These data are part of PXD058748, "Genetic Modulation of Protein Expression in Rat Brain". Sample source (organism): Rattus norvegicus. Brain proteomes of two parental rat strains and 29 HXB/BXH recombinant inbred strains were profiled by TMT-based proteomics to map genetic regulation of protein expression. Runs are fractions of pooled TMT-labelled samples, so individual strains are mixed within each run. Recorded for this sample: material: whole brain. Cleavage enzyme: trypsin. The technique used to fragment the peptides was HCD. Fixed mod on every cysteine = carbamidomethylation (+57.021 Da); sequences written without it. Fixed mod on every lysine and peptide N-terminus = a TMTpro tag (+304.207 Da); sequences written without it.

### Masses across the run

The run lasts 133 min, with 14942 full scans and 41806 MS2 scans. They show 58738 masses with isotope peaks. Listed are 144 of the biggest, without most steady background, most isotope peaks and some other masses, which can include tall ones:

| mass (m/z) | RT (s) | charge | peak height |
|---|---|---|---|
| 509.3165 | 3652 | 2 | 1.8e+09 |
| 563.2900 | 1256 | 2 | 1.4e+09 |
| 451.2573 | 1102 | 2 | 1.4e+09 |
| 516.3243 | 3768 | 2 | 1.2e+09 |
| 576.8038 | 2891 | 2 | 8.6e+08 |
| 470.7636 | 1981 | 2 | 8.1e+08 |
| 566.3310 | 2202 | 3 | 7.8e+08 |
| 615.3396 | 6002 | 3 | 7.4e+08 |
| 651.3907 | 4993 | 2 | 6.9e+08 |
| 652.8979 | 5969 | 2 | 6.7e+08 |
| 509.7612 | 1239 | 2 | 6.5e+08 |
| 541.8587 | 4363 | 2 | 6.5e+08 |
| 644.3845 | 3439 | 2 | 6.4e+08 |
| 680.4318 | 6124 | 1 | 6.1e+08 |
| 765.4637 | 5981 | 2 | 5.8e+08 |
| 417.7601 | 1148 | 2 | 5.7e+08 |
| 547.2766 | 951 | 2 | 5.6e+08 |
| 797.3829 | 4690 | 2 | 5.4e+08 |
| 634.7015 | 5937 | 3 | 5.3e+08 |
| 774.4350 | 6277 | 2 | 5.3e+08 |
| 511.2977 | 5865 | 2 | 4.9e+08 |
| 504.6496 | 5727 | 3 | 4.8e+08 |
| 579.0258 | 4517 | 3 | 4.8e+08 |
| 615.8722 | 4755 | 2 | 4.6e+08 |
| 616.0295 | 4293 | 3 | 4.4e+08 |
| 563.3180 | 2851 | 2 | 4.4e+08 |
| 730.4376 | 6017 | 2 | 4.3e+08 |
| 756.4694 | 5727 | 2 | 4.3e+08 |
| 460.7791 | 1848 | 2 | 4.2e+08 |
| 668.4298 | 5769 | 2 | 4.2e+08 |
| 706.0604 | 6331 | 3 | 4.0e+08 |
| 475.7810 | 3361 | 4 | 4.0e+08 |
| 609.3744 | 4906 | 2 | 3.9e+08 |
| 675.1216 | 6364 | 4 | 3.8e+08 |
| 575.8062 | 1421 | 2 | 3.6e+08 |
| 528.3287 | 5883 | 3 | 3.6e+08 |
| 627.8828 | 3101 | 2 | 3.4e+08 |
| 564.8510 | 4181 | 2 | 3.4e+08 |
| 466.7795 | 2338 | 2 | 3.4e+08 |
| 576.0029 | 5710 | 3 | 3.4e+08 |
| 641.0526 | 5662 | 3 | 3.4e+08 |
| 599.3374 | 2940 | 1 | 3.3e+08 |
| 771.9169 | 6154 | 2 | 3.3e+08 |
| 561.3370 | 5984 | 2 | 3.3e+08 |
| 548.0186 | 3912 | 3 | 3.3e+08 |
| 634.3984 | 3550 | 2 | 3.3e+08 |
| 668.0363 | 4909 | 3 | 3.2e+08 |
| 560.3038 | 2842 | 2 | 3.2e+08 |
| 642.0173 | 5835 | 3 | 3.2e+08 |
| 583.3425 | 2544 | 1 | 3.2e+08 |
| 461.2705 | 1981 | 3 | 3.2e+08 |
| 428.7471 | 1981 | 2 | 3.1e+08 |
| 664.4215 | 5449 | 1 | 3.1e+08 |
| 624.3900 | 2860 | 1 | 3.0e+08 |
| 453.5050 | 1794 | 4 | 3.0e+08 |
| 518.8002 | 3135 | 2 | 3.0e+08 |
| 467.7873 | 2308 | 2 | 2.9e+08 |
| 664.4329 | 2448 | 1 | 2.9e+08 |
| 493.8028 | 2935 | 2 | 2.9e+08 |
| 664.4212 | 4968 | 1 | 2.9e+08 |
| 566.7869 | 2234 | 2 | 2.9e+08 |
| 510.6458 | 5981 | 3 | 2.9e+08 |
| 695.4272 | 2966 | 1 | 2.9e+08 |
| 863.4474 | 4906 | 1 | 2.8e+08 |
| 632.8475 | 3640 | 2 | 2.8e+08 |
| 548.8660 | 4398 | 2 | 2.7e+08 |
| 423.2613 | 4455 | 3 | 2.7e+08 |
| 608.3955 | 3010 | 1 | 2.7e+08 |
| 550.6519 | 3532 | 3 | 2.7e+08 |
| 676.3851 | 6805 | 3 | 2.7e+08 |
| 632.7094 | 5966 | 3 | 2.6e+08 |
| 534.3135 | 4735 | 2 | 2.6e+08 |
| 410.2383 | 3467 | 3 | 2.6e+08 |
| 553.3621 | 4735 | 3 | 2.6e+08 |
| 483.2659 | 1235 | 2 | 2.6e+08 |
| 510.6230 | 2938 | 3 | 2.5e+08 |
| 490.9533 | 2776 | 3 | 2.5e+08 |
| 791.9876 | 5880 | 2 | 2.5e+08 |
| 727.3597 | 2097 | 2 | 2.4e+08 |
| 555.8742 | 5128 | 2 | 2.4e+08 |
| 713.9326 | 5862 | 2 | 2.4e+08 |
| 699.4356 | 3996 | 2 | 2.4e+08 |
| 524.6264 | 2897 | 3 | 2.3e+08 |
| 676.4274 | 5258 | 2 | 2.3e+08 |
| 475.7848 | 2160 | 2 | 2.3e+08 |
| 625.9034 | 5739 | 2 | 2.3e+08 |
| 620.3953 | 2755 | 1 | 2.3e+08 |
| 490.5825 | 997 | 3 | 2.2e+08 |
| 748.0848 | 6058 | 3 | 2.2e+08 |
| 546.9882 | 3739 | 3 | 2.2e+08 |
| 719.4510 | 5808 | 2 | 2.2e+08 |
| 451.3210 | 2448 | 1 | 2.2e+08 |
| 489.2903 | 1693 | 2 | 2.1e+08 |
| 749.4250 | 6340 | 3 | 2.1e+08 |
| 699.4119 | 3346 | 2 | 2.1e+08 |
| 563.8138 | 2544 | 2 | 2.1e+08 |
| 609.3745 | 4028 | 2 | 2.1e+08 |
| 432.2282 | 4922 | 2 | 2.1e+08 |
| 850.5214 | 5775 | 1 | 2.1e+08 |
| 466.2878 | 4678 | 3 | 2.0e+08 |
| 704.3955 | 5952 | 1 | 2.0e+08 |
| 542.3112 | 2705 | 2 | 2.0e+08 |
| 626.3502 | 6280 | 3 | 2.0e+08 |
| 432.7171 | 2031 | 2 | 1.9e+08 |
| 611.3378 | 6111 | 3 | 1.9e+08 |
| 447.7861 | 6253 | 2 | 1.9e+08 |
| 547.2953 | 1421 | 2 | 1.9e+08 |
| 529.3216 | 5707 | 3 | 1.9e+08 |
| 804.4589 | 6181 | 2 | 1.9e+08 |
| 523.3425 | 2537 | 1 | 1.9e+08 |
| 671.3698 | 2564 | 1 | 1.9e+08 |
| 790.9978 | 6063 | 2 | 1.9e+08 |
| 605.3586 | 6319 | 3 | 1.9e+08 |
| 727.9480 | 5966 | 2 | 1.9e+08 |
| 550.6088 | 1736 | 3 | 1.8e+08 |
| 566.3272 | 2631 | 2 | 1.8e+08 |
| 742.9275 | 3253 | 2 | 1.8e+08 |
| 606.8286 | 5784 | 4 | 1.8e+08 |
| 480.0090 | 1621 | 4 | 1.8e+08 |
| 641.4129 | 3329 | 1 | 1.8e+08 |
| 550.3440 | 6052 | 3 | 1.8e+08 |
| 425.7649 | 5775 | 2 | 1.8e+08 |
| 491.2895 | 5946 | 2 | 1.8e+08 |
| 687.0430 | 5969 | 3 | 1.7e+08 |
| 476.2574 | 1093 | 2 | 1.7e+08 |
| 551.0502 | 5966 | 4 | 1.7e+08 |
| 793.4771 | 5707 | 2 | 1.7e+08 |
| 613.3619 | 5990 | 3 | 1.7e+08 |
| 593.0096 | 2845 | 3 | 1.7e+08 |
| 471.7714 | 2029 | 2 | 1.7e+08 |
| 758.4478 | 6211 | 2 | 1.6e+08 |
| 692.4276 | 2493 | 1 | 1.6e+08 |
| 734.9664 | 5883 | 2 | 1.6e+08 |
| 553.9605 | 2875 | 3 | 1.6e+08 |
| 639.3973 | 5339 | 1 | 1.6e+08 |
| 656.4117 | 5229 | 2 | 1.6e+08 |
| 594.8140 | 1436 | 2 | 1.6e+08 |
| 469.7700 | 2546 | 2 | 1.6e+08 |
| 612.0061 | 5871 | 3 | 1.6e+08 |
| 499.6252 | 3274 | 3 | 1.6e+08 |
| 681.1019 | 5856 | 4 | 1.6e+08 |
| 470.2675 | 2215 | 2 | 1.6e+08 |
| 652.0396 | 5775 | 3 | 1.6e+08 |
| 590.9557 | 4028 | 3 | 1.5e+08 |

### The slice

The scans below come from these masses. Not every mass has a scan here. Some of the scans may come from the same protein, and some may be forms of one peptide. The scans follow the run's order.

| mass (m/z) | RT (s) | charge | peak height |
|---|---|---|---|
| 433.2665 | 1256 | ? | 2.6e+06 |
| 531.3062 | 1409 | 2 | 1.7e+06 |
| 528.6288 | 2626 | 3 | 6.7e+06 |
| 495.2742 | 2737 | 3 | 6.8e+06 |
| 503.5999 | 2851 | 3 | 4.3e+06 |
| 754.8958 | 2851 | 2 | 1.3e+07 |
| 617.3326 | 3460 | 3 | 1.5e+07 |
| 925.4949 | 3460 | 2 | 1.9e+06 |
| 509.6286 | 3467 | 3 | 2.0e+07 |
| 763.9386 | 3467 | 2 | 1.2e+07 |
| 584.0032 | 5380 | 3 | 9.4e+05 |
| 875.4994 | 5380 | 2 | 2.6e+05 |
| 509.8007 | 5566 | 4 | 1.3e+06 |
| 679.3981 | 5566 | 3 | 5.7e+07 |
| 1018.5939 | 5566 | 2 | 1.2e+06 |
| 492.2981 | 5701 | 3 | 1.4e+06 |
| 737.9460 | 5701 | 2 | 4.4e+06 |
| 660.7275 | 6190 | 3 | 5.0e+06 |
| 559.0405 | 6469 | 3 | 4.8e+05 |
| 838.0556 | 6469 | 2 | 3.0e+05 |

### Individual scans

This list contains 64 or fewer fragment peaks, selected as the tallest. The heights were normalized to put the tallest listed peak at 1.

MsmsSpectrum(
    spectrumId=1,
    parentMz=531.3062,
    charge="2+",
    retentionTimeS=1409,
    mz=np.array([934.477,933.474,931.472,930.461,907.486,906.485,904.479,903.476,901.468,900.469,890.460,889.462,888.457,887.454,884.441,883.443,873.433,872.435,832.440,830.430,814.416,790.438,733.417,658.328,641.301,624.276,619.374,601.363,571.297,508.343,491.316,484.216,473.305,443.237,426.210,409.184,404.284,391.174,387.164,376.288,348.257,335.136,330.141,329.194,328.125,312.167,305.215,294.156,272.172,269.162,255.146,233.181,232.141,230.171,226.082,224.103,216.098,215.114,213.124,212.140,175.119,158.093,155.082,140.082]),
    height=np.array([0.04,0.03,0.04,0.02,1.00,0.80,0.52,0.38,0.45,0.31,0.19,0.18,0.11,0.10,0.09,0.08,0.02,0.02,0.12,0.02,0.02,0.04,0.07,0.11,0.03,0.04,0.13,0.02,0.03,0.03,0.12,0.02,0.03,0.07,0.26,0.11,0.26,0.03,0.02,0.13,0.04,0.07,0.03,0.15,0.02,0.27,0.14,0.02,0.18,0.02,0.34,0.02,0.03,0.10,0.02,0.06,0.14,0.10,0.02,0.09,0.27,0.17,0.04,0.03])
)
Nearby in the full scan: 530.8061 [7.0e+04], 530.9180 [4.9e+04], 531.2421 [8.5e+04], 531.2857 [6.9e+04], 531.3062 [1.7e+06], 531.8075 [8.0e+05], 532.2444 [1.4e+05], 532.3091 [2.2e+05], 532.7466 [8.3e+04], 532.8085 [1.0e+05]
Proposed peptide: VSQNGPR
Conf.: high, 90%
Source protein: Microtubule-associated protein 1S (Map1s, P0C5W1)
Explained peaks:
  158.093 y1-17
  175.119 y1
  255.146 y2-17
  272.172 y2
  305.215 cleaved tag
  312.167 y3-17
  329.194 y3
  330.141 internal SQN
  376.288 a1
  387.164 internal SQNG
  404.284 b1
  426.210 y4-17
  443.237 y4
  473.305 b2-18
  491.316 b2
  571.297 y5
  601.363 b3-18
  619.374 b3
  641.301 y6-17
  658.328 y6
  733.417 b4
  790.438 b5

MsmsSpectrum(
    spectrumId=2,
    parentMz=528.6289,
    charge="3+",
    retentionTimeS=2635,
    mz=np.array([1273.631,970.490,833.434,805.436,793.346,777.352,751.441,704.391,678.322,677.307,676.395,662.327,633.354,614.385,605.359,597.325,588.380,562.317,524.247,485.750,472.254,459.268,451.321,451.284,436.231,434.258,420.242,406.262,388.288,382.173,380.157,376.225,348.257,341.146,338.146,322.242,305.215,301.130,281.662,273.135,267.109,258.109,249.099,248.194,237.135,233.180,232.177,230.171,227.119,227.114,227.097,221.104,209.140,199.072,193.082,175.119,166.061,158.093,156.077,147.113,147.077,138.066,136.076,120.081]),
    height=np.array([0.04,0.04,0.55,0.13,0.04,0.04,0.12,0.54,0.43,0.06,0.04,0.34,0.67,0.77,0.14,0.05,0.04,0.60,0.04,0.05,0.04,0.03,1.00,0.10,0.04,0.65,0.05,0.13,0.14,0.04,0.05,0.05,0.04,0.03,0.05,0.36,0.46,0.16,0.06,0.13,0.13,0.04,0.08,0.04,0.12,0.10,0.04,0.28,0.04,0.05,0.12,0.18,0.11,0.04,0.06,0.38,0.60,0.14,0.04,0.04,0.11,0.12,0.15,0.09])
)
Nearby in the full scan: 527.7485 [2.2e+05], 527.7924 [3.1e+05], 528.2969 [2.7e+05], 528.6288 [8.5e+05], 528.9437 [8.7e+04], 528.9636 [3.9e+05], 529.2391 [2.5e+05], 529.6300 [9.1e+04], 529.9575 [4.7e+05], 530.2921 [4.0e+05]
Proposed peptide: EQAAEHYK
Conf.: very high, 99%
Source protein: Nuclear mitotic apparatus protein 1 (Numa1, F1LW91)
Explained peaks:
  136.076 imm(Y)
  249.099 internal EH-18
  267.109 internal EH
  273.135 internal HY-28
  301.130 internal HY
  305.215 cleaved tag
  338.146 internal AEH
  376.225 y3^2
  406.262 a1
  434.258 b1
  451.321 y1
  485.750 b6^2
  562.317 b2
  605.359 a3
  614.385 y2
  633.354 b3
  676.395 a4
  704.391 b4
  751.441 y3
  805.436 a5
  833.434 b5
  970.490 b6

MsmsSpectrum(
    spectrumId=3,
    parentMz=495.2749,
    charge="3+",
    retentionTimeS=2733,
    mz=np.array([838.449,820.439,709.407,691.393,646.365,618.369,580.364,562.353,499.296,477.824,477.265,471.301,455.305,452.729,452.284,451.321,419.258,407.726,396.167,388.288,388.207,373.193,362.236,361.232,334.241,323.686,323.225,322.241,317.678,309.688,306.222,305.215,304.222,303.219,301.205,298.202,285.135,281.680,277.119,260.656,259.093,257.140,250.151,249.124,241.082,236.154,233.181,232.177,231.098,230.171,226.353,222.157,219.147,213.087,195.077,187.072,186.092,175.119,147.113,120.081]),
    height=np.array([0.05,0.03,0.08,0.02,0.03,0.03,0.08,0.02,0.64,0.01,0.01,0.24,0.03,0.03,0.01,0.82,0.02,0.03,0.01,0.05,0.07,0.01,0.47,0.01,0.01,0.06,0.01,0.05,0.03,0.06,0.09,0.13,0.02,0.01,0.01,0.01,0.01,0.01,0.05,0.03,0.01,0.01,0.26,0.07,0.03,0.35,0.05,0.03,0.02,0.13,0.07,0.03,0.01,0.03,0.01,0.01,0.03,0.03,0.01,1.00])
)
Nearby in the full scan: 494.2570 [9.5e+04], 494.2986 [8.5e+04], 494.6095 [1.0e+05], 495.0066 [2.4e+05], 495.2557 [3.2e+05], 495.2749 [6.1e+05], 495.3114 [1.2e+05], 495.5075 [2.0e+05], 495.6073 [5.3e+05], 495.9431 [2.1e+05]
Proposed peptide: GHFEEEK
Conf.: very high, 99%
Source protein: Nuclear mitotic apparatus protein 1 (Numa1, F1LW91)
Explained peaks:
  120.081 imm(F)
  231.098 internal EE-28
  241.082 internal EE-18
  249.124 internal FE-28
  250.151 b2^2
  257.140 internal HF-28
  259.093 internal EE
  277.119 internal FE
  281.680 y2-18^2
  285.135 internal HF
  305.215 cleaved tag
  323.686 b3^2
  334.241 a1
  362.236 b1
  388.207 b4^2
  451.321 y1
  452.729 b5^2
  471.301 a2
  499.296 b2
  562.353 y2-18
  580.364 y2
  618.369 a3
  646.365 b3
  691.393 y3-18
  709.407 y3
  820.439 y4-18
  838.449 y4

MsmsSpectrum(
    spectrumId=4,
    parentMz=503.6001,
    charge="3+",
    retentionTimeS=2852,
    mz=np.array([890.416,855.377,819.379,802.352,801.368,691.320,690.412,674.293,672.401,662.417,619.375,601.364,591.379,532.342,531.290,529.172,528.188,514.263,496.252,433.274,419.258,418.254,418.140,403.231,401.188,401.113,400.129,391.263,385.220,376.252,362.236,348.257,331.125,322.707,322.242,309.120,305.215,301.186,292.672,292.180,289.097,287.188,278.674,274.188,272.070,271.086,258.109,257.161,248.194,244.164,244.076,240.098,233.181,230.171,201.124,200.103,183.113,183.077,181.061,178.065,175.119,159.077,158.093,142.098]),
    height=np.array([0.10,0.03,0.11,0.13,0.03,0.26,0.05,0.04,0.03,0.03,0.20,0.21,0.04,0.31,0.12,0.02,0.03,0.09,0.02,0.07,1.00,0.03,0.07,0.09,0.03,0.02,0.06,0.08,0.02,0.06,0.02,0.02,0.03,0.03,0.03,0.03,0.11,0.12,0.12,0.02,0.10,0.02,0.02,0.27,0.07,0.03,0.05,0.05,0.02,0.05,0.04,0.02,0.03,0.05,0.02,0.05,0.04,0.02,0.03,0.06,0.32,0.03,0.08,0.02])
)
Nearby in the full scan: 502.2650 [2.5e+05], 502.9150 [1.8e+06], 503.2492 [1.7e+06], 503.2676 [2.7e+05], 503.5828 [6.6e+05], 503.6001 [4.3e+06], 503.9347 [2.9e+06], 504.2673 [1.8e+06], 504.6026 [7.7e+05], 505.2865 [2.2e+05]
Proposed peptide: NLSAQCQEVR
Conf.: very high, 99%
Source protein: Rho guanine nucleotide exchange factor 7 (Arhgef7, A0A8I6AP31)
Explained peaks:
  158.093 y1-17
  159.077 internal SA
  175.119 y1
  183.113 internal LS-18
  200.103 internal AQ
  201.124 internal LS
  240.098 internal QE-18
  257.161 y2-17
  258.109 internal QE
  274.188 y2
  289.097 internal QC
  305.215 cleaved tag
  385.220 y3-18
  391.263 a1
  400.129 internal CQE-18
  401.188 y6-18^2
  403.231 y3
  418.140 internal CQE
  419.258 b1
  514.263 y4-17
  531.290 y4
  532.342 b2
  591.379 a3
  601.364 b3-18
  619.375 b3
  662.417 a4
  672.401 b4-18
  674.293 y5-17
  690.412 b4
  691.320 y5
  801.368 y6-18
  802.352 y6-17
  819.379 y6
  890.416 y7

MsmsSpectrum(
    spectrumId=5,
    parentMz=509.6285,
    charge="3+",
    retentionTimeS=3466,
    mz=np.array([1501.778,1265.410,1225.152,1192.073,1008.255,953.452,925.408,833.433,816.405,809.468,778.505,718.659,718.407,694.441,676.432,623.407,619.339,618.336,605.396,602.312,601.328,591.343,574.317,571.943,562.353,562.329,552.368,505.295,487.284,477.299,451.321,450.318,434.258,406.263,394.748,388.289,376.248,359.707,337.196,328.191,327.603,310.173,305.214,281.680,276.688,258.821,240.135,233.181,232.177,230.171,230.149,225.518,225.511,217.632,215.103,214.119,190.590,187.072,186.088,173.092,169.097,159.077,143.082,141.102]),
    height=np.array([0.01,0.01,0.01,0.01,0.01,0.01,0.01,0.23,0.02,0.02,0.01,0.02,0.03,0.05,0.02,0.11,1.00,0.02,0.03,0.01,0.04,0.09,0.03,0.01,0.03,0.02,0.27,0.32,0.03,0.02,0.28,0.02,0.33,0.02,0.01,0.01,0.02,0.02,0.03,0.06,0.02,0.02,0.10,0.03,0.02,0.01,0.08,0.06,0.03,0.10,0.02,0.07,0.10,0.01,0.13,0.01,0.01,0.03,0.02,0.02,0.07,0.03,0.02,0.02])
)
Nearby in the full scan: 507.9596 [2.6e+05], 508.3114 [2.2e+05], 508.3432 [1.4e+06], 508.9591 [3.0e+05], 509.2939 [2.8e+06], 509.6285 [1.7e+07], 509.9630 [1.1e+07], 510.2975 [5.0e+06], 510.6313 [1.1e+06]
Proposed peptide: EANVDAATK
Conf.: very high, 99%
Source protein: Ankyrin-3 (Ank3, O70511)
Explained peaks:
  143.082 internal AA
  159.077 internal DA-28
  173.092 internal AT
  186.088 internal AN
  187.072 internal DA
  214.119 internal NV
  215.103 internal VD
  276.688 y2^2
  305.214 cleaved tag
  406.263 a1
  434.258 b1
  451.321 y1
  477.299 a2
  487.284 b2-18
  505.295 b2
  552.368 y2
  591.343 a3
  601.328 b3-18
  602.312 b3-17
  605.396 y3-18
  619.339 b3
  623.407 y3
  676.432 y4-18
  694.441 y4
  718.407 b4
  809.468 y5
  816.405 b5-17
  833.433 b5

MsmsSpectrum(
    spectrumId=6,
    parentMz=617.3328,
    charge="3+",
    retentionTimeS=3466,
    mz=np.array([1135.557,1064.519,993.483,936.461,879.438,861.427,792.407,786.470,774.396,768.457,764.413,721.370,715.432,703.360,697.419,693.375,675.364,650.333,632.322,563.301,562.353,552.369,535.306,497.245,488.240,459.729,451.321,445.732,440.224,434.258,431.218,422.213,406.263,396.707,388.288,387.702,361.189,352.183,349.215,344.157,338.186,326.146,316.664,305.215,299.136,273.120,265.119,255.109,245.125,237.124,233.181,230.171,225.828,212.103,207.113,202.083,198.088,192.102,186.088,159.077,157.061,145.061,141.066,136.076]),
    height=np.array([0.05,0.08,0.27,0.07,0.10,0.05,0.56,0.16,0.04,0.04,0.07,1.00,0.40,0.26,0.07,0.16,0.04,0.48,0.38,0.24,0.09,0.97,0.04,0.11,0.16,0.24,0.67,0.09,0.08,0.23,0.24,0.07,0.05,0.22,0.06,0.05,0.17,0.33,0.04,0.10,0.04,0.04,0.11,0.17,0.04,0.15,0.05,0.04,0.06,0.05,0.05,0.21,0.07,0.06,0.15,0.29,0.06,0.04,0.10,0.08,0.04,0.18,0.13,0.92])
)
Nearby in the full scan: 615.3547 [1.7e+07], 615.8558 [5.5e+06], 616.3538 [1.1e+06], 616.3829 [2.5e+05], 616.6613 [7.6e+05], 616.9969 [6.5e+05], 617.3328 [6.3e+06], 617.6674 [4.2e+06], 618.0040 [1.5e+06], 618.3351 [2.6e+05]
Proposed peptide: EESAASGGAAYTK
Conf.: very high, 99%
Source protein: Thyroid hormone receptor-associated protein 3 (Thrap3, Q5M7V8)
Explained peaks:
  136.076 imm(Y)
  141.066 internal SA-18
  145.061 internal SG
  159.077 internal SA
  186.088 internal GGA
  202.083 internal SGG
  237.124 internal YT-28
  265.119 internal YT
  273.120 internal ASGG
  305.215 cleaved tag
  349.215 y3-18^2
  406.263 a1
  434.258 b1
  451.321 y1
  535.306 a2
  552.369 y2
  563.301 b2
  632.322 b3-18
  650.333 b3
  693.375 a4
  697.419 y3-18
  703.360 b4-18
  715.432 y3
  721.370 b4
  764.413 a5
  768.457 y4-18
  774.396 b5-18
  786.470 y4
  792.407 b5
  861.427 b6-18
  879.438 b6
  936.461 b7
  993.483 b8
  1064.519 b9
  1135.557 b10

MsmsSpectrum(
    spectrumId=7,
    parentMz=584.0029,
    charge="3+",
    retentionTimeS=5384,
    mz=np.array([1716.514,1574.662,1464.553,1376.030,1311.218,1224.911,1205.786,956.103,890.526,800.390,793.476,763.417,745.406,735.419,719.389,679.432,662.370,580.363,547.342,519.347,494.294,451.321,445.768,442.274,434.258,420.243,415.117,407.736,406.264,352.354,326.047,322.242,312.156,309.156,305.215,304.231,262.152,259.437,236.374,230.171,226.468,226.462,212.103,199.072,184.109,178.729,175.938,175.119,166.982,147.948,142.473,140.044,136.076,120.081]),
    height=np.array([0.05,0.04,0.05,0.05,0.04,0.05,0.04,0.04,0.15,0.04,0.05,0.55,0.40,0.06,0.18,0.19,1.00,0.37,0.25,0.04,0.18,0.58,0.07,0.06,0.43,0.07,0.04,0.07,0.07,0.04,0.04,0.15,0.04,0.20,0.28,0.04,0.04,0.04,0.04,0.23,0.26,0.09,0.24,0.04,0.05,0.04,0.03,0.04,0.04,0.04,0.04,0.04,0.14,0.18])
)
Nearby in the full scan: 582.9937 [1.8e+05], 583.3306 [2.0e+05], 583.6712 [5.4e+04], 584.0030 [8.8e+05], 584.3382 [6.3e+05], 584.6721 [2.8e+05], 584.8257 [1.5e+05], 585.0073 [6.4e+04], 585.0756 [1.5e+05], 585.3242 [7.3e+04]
Proposed peptide: ELDTPPNVEK
Conf.: very high, 99%
Source protein: Plexin-A3 (Plxna3, D3ZPX4)
Explained peaks:
  184.109 internal PN-28
  212.103 internal PN
  305.215 cleaved tag
  309.156 internal PPN
  406.264 a1
  434.258 b1
  445.768 y5^2
  451.321 y1
  494.294 y6^2
  519.347 a2
  547.342 b2
  580.363 y2
  662.370 b3
  679.432 y3
  735.419 a4
  745.406 b4-18
  763.417 b4
  793.476 y4
  890.526 y5

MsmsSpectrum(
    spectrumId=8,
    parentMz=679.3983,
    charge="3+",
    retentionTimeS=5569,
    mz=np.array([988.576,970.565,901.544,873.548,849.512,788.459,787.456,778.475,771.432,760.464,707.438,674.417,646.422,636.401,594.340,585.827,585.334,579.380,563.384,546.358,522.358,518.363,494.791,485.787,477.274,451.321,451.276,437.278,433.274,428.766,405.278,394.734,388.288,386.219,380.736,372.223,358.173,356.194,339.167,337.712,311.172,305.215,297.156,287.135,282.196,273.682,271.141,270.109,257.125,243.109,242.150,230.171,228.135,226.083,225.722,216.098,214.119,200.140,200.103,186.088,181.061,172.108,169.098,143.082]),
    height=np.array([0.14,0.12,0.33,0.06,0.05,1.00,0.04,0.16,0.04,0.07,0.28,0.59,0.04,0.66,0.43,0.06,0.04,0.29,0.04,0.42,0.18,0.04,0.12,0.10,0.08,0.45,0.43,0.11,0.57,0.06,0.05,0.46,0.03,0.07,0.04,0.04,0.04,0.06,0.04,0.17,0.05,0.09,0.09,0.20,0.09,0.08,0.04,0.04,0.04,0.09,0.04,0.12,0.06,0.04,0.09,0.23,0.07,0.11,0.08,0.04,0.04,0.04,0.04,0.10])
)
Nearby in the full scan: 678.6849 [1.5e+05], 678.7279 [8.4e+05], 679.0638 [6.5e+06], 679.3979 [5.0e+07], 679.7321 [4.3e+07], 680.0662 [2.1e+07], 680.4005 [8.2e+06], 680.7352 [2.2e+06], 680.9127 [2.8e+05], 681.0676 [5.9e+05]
Proposed peptide: QLQNISQAAAAGGAK
Conf.: very high, 99%
Source protein: Cytoplasmic dynein 1 heavy chain 1 (Dync1h1, P38650)
Explained peaks:
  143.082 internal AA
  172.108 internal QA-28
  186.088 internal AGG
  200.103 internal QA
  200.140 internal NI-28
  214.119 internal AAA
  216.098 internal SQ
  228.135 internal NI
  242.150 internal LQ
  243.109 internal QN
  257.125 internal AAGG
  271.141 internal QAA
  287.135 internal SQA
  305.215 cleaved tag
  356.194 internal LQN
  358.173 internal SQAA
  405.278 a1
  433.274 b1
  451.321 y1
  518.363 a2
  522.358 y2
  546.358 b2
  579.380 y3
  636.401 y4
  646.422 a3
  674.417 b3
  707.438 y5
  760.464 a4
  771.432 b4-17
  778.475 y6
  788.459 b4
  849.512 y7
  873.548 a5
  901.544 b5
  970.565 b6-18
  988.576 b6

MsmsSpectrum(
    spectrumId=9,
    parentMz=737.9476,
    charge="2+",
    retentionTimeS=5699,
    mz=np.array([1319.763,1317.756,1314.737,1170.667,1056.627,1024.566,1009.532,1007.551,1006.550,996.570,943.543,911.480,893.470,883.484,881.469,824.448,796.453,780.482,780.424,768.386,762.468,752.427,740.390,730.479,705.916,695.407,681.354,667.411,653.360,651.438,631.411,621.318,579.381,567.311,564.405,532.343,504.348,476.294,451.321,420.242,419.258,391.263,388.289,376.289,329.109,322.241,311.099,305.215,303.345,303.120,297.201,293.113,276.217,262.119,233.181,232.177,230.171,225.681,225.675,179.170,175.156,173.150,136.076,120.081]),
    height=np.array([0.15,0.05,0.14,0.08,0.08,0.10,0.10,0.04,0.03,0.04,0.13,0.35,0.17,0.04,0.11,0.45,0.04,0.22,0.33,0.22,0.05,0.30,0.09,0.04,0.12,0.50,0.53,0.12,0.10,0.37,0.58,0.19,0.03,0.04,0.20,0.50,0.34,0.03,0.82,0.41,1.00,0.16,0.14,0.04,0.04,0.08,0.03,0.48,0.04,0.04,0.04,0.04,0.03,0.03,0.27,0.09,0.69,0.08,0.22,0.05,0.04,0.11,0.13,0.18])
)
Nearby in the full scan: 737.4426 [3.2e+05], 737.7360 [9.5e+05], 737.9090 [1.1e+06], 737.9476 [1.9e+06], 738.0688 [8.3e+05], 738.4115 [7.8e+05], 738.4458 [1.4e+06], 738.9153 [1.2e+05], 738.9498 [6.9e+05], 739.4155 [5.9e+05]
Proposed peptide: NLYESIK
Conf.: high, 90%
Source protein: Cytohesin-1 (Cyth1, P97694) (or a close relative)
Explained peaks:
  136.076 imm(Y)
  293.113 internal YE
  305.215 cleaved tag
  391.263 a1
  419.258 b1
  451.321 y1
  504.348 a2
  532.343 b2
  564.405 y2
  651.438 y3
  667.411 a3
  695.407 b3
  762.468 y4-18
  780.482 y4
  796.453 a4
  824.448 b4
  883.484 a5
  893.470 b5-18
  911.480 b5
  943.543 y5
  996.570 a6
  1006.550 b6-18
  1024.566 b6
  1056.627 y6
Probable second peptide in the scan: DNSFLQVHNCIQK/3 at m/z 737.73, with y2 579.381, b3 621.318, b4 768.386, b5 881.469, b6 1009.532

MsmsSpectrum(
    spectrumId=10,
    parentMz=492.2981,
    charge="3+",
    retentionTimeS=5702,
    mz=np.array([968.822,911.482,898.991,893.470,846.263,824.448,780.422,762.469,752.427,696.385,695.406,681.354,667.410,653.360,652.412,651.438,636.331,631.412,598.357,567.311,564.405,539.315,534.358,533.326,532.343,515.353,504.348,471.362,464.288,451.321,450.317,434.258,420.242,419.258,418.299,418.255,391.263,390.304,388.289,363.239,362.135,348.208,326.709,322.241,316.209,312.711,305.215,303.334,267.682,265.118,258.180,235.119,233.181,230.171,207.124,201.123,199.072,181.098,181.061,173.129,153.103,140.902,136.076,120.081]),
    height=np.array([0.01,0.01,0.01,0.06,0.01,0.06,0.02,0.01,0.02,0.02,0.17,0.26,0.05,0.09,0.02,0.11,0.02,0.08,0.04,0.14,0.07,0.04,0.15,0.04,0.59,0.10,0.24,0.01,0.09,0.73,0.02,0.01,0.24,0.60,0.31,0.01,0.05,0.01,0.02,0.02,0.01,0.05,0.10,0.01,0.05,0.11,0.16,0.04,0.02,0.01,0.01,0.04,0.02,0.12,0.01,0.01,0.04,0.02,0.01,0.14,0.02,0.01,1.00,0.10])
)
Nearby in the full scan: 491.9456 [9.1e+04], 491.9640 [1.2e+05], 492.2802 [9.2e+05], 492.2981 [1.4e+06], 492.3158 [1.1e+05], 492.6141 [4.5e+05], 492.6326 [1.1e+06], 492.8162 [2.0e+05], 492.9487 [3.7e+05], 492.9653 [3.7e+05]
Same neutral mass as scan 9, at another charge and at about the same time. Recurring here: scan 9's b1, b2, b3, b4, b5, y1, y2 and y3.
Proposed peptide: NLYESIK
Conf.: very high, 98%
Source protein: Cytohesin-1 (Cyth1, P97694) (or a close relative)
Explained peaks:
  136.076 imm(Y)
  173.129 internal SI-28
  201.123 internal SI
  305.215 cleaved tag
  391.263 a1
  419.258 b1
  451.321 y1
  504.348 a2
  532.343 b2
  564.405 y2
  651.438 y3
  667.410 a3
  695.406 b3
  762.469 y4-18
  824.448 b4
  893.470 b5-18
  911.482 b5

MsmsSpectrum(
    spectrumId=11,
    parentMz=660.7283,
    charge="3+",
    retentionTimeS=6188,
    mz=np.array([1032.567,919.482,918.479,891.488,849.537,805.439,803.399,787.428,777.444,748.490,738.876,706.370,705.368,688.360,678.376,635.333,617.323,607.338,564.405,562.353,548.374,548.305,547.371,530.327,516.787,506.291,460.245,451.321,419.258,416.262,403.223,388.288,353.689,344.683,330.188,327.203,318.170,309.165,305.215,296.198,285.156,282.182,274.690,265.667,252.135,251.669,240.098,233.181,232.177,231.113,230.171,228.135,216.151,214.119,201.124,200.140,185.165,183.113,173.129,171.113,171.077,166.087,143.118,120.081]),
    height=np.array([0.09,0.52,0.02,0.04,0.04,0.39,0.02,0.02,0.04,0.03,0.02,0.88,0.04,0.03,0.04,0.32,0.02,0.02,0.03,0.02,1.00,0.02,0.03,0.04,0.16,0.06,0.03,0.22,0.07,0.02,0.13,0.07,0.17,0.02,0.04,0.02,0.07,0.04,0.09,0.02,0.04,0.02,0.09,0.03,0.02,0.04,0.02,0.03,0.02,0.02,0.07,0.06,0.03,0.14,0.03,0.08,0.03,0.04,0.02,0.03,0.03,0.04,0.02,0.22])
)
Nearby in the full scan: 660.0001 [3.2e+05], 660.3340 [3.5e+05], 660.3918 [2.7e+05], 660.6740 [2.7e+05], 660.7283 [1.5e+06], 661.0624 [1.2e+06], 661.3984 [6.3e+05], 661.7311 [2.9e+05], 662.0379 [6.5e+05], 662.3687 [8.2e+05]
Proposed peptide: NSEAVNLVTSLPK
Conf.: very high, 99%
Source protein: Large ribosomal subunit protein bL27m (Mrpl27, A6HI62)
Explained peaks:
  143.118 internal AV-28
  171.113 internal AV
  173.129 internal VT-28
  183.113 internal VT-18
  200.140 internal NL-28
  201.124 internal VT
  214.119 internal VN
  228.135 internal NL
  274.690 y2^2
  285.156 internal AVN
  305.215 cleaved tag
  327.203 internal VNL
  419.258 b1
  451.321 y1
  506.291 b2
  548.374 y2
  607.338 a3
  617.323 b3-18
  635.333 b3
  678.376 a4
  688.360 b4-18
  706.370 b4
  748.490 y4
  777.444 a5
  787.428 b5-18
  805.439 b5
  849.537 y5
  891.488 a6
  919.482 b6
  1032.567 b7

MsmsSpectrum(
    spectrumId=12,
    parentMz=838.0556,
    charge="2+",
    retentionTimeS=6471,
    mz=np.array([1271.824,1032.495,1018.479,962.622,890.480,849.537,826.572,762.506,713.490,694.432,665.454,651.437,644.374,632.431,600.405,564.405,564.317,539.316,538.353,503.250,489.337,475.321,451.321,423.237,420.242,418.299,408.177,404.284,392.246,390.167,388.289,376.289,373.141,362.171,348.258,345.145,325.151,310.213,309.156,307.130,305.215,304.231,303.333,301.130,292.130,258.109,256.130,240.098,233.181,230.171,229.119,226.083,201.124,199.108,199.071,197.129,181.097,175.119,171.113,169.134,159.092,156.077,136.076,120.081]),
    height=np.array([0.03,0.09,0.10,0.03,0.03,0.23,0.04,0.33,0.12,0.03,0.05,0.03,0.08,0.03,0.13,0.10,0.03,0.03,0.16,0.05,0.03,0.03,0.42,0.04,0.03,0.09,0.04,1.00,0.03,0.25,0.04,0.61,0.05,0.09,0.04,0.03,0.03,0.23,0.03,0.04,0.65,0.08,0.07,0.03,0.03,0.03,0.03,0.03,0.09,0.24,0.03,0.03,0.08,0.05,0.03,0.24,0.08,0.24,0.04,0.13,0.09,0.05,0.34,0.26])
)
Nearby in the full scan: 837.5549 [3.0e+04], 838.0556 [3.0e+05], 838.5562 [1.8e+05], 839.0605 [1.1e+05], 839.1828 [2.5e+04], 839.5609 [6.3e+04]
Proposed peptide: VPVLISPTLK
Conf.: very high, 98%
Source protein: Tyrosine-protein kinase (Abl2, F1M0N1)
Explained peaks:
  169.134 internal PV-28
  171.113 internal PT-28
  181.097 internal PT-18
  197.129 internal PV
  199.108 internal PT
  201.124 internal IS
  305.215 cleaved tag
  310.213 internal PVL
  376.289 a1
  404.284 b1
  451.321 y1
  538.353 y7^2
  564.405 y2
  600.405 b3
  665.454 y3
  713.490 b4
  762.506 y4
  826.572 b5
  849.537 y5
  962.622 y6
  1271.824 y9

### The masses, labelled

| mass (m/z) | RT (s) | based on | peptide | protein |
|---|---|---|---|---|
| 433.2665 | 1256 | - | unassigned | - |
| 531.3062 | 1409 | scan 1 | VSQNGPR | Map1s |
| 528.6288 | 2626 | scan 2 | EQAAEHYK | Numa1 |
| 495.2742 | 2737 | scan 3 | GHFEEEK | Numa1 |
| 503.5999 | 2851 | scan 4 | NLSAQCQEVR | Arhgef7 |
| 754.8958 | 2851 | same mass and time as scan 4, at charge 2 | NLSAQCQEVR | Arhgef7 |
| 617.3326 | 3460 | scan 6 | EESAASGGAAYTK | Thrap3 |
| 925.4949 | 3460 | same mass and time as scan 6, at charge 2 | EESAASGGAAYTK | Thrap3 |
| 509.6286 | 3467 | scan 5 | EANVDAATK | Ank3 |
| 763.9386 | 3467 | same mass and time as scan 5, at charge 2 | EANVDAATK | Ank3 |
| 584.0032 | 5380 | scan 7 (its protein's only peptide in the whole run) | ELDTPPNVEK | Plxna3 (rests on one peptide) |
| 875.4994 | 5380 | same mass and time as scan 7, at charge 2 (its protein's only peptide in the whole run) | ELDTPPNVEK | Plxna3 (rests on one peptide) |
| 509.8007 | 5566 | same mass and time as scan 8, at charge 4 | QLQNISQAAAAGGAK | Dync1h1 |
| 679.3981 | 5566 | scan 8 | QLQNISQAAAAGGAK | Dync1h1 |
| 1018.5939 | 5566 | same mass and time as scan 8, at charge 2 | QLQNISQAAAAGGAK | Dync1h1 |
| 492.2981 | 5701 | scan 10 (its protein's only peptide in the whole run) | NLYESIK | Cyth1 (or a close relative) (rests on one peptide) |
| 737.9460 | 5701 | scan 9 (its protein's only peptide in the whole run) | NLYESIK | Cyth1 (or a close relative) (rests on one peptide) |
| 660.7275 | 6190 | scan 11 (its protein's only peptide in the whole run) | NSEAVNLVTSLPK | Mrpl27 (rests on one peptide) |
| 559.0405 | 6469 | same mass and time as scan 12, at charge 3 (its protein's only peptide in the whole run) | VPVLISPTLK | Abl2 (rests on one peptide) |
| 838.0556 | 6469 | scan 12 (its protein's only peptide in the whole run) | VPVLISPTLK | Abl2 (rests on one peptide) |

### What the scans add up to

- Scans 2 and 3: 2 peptides of Nuclear mitotic apparatus protein 1 (Numa1, F1LW91). These scans cover residues 453-459 and 1598-1605 of its 2106 residues.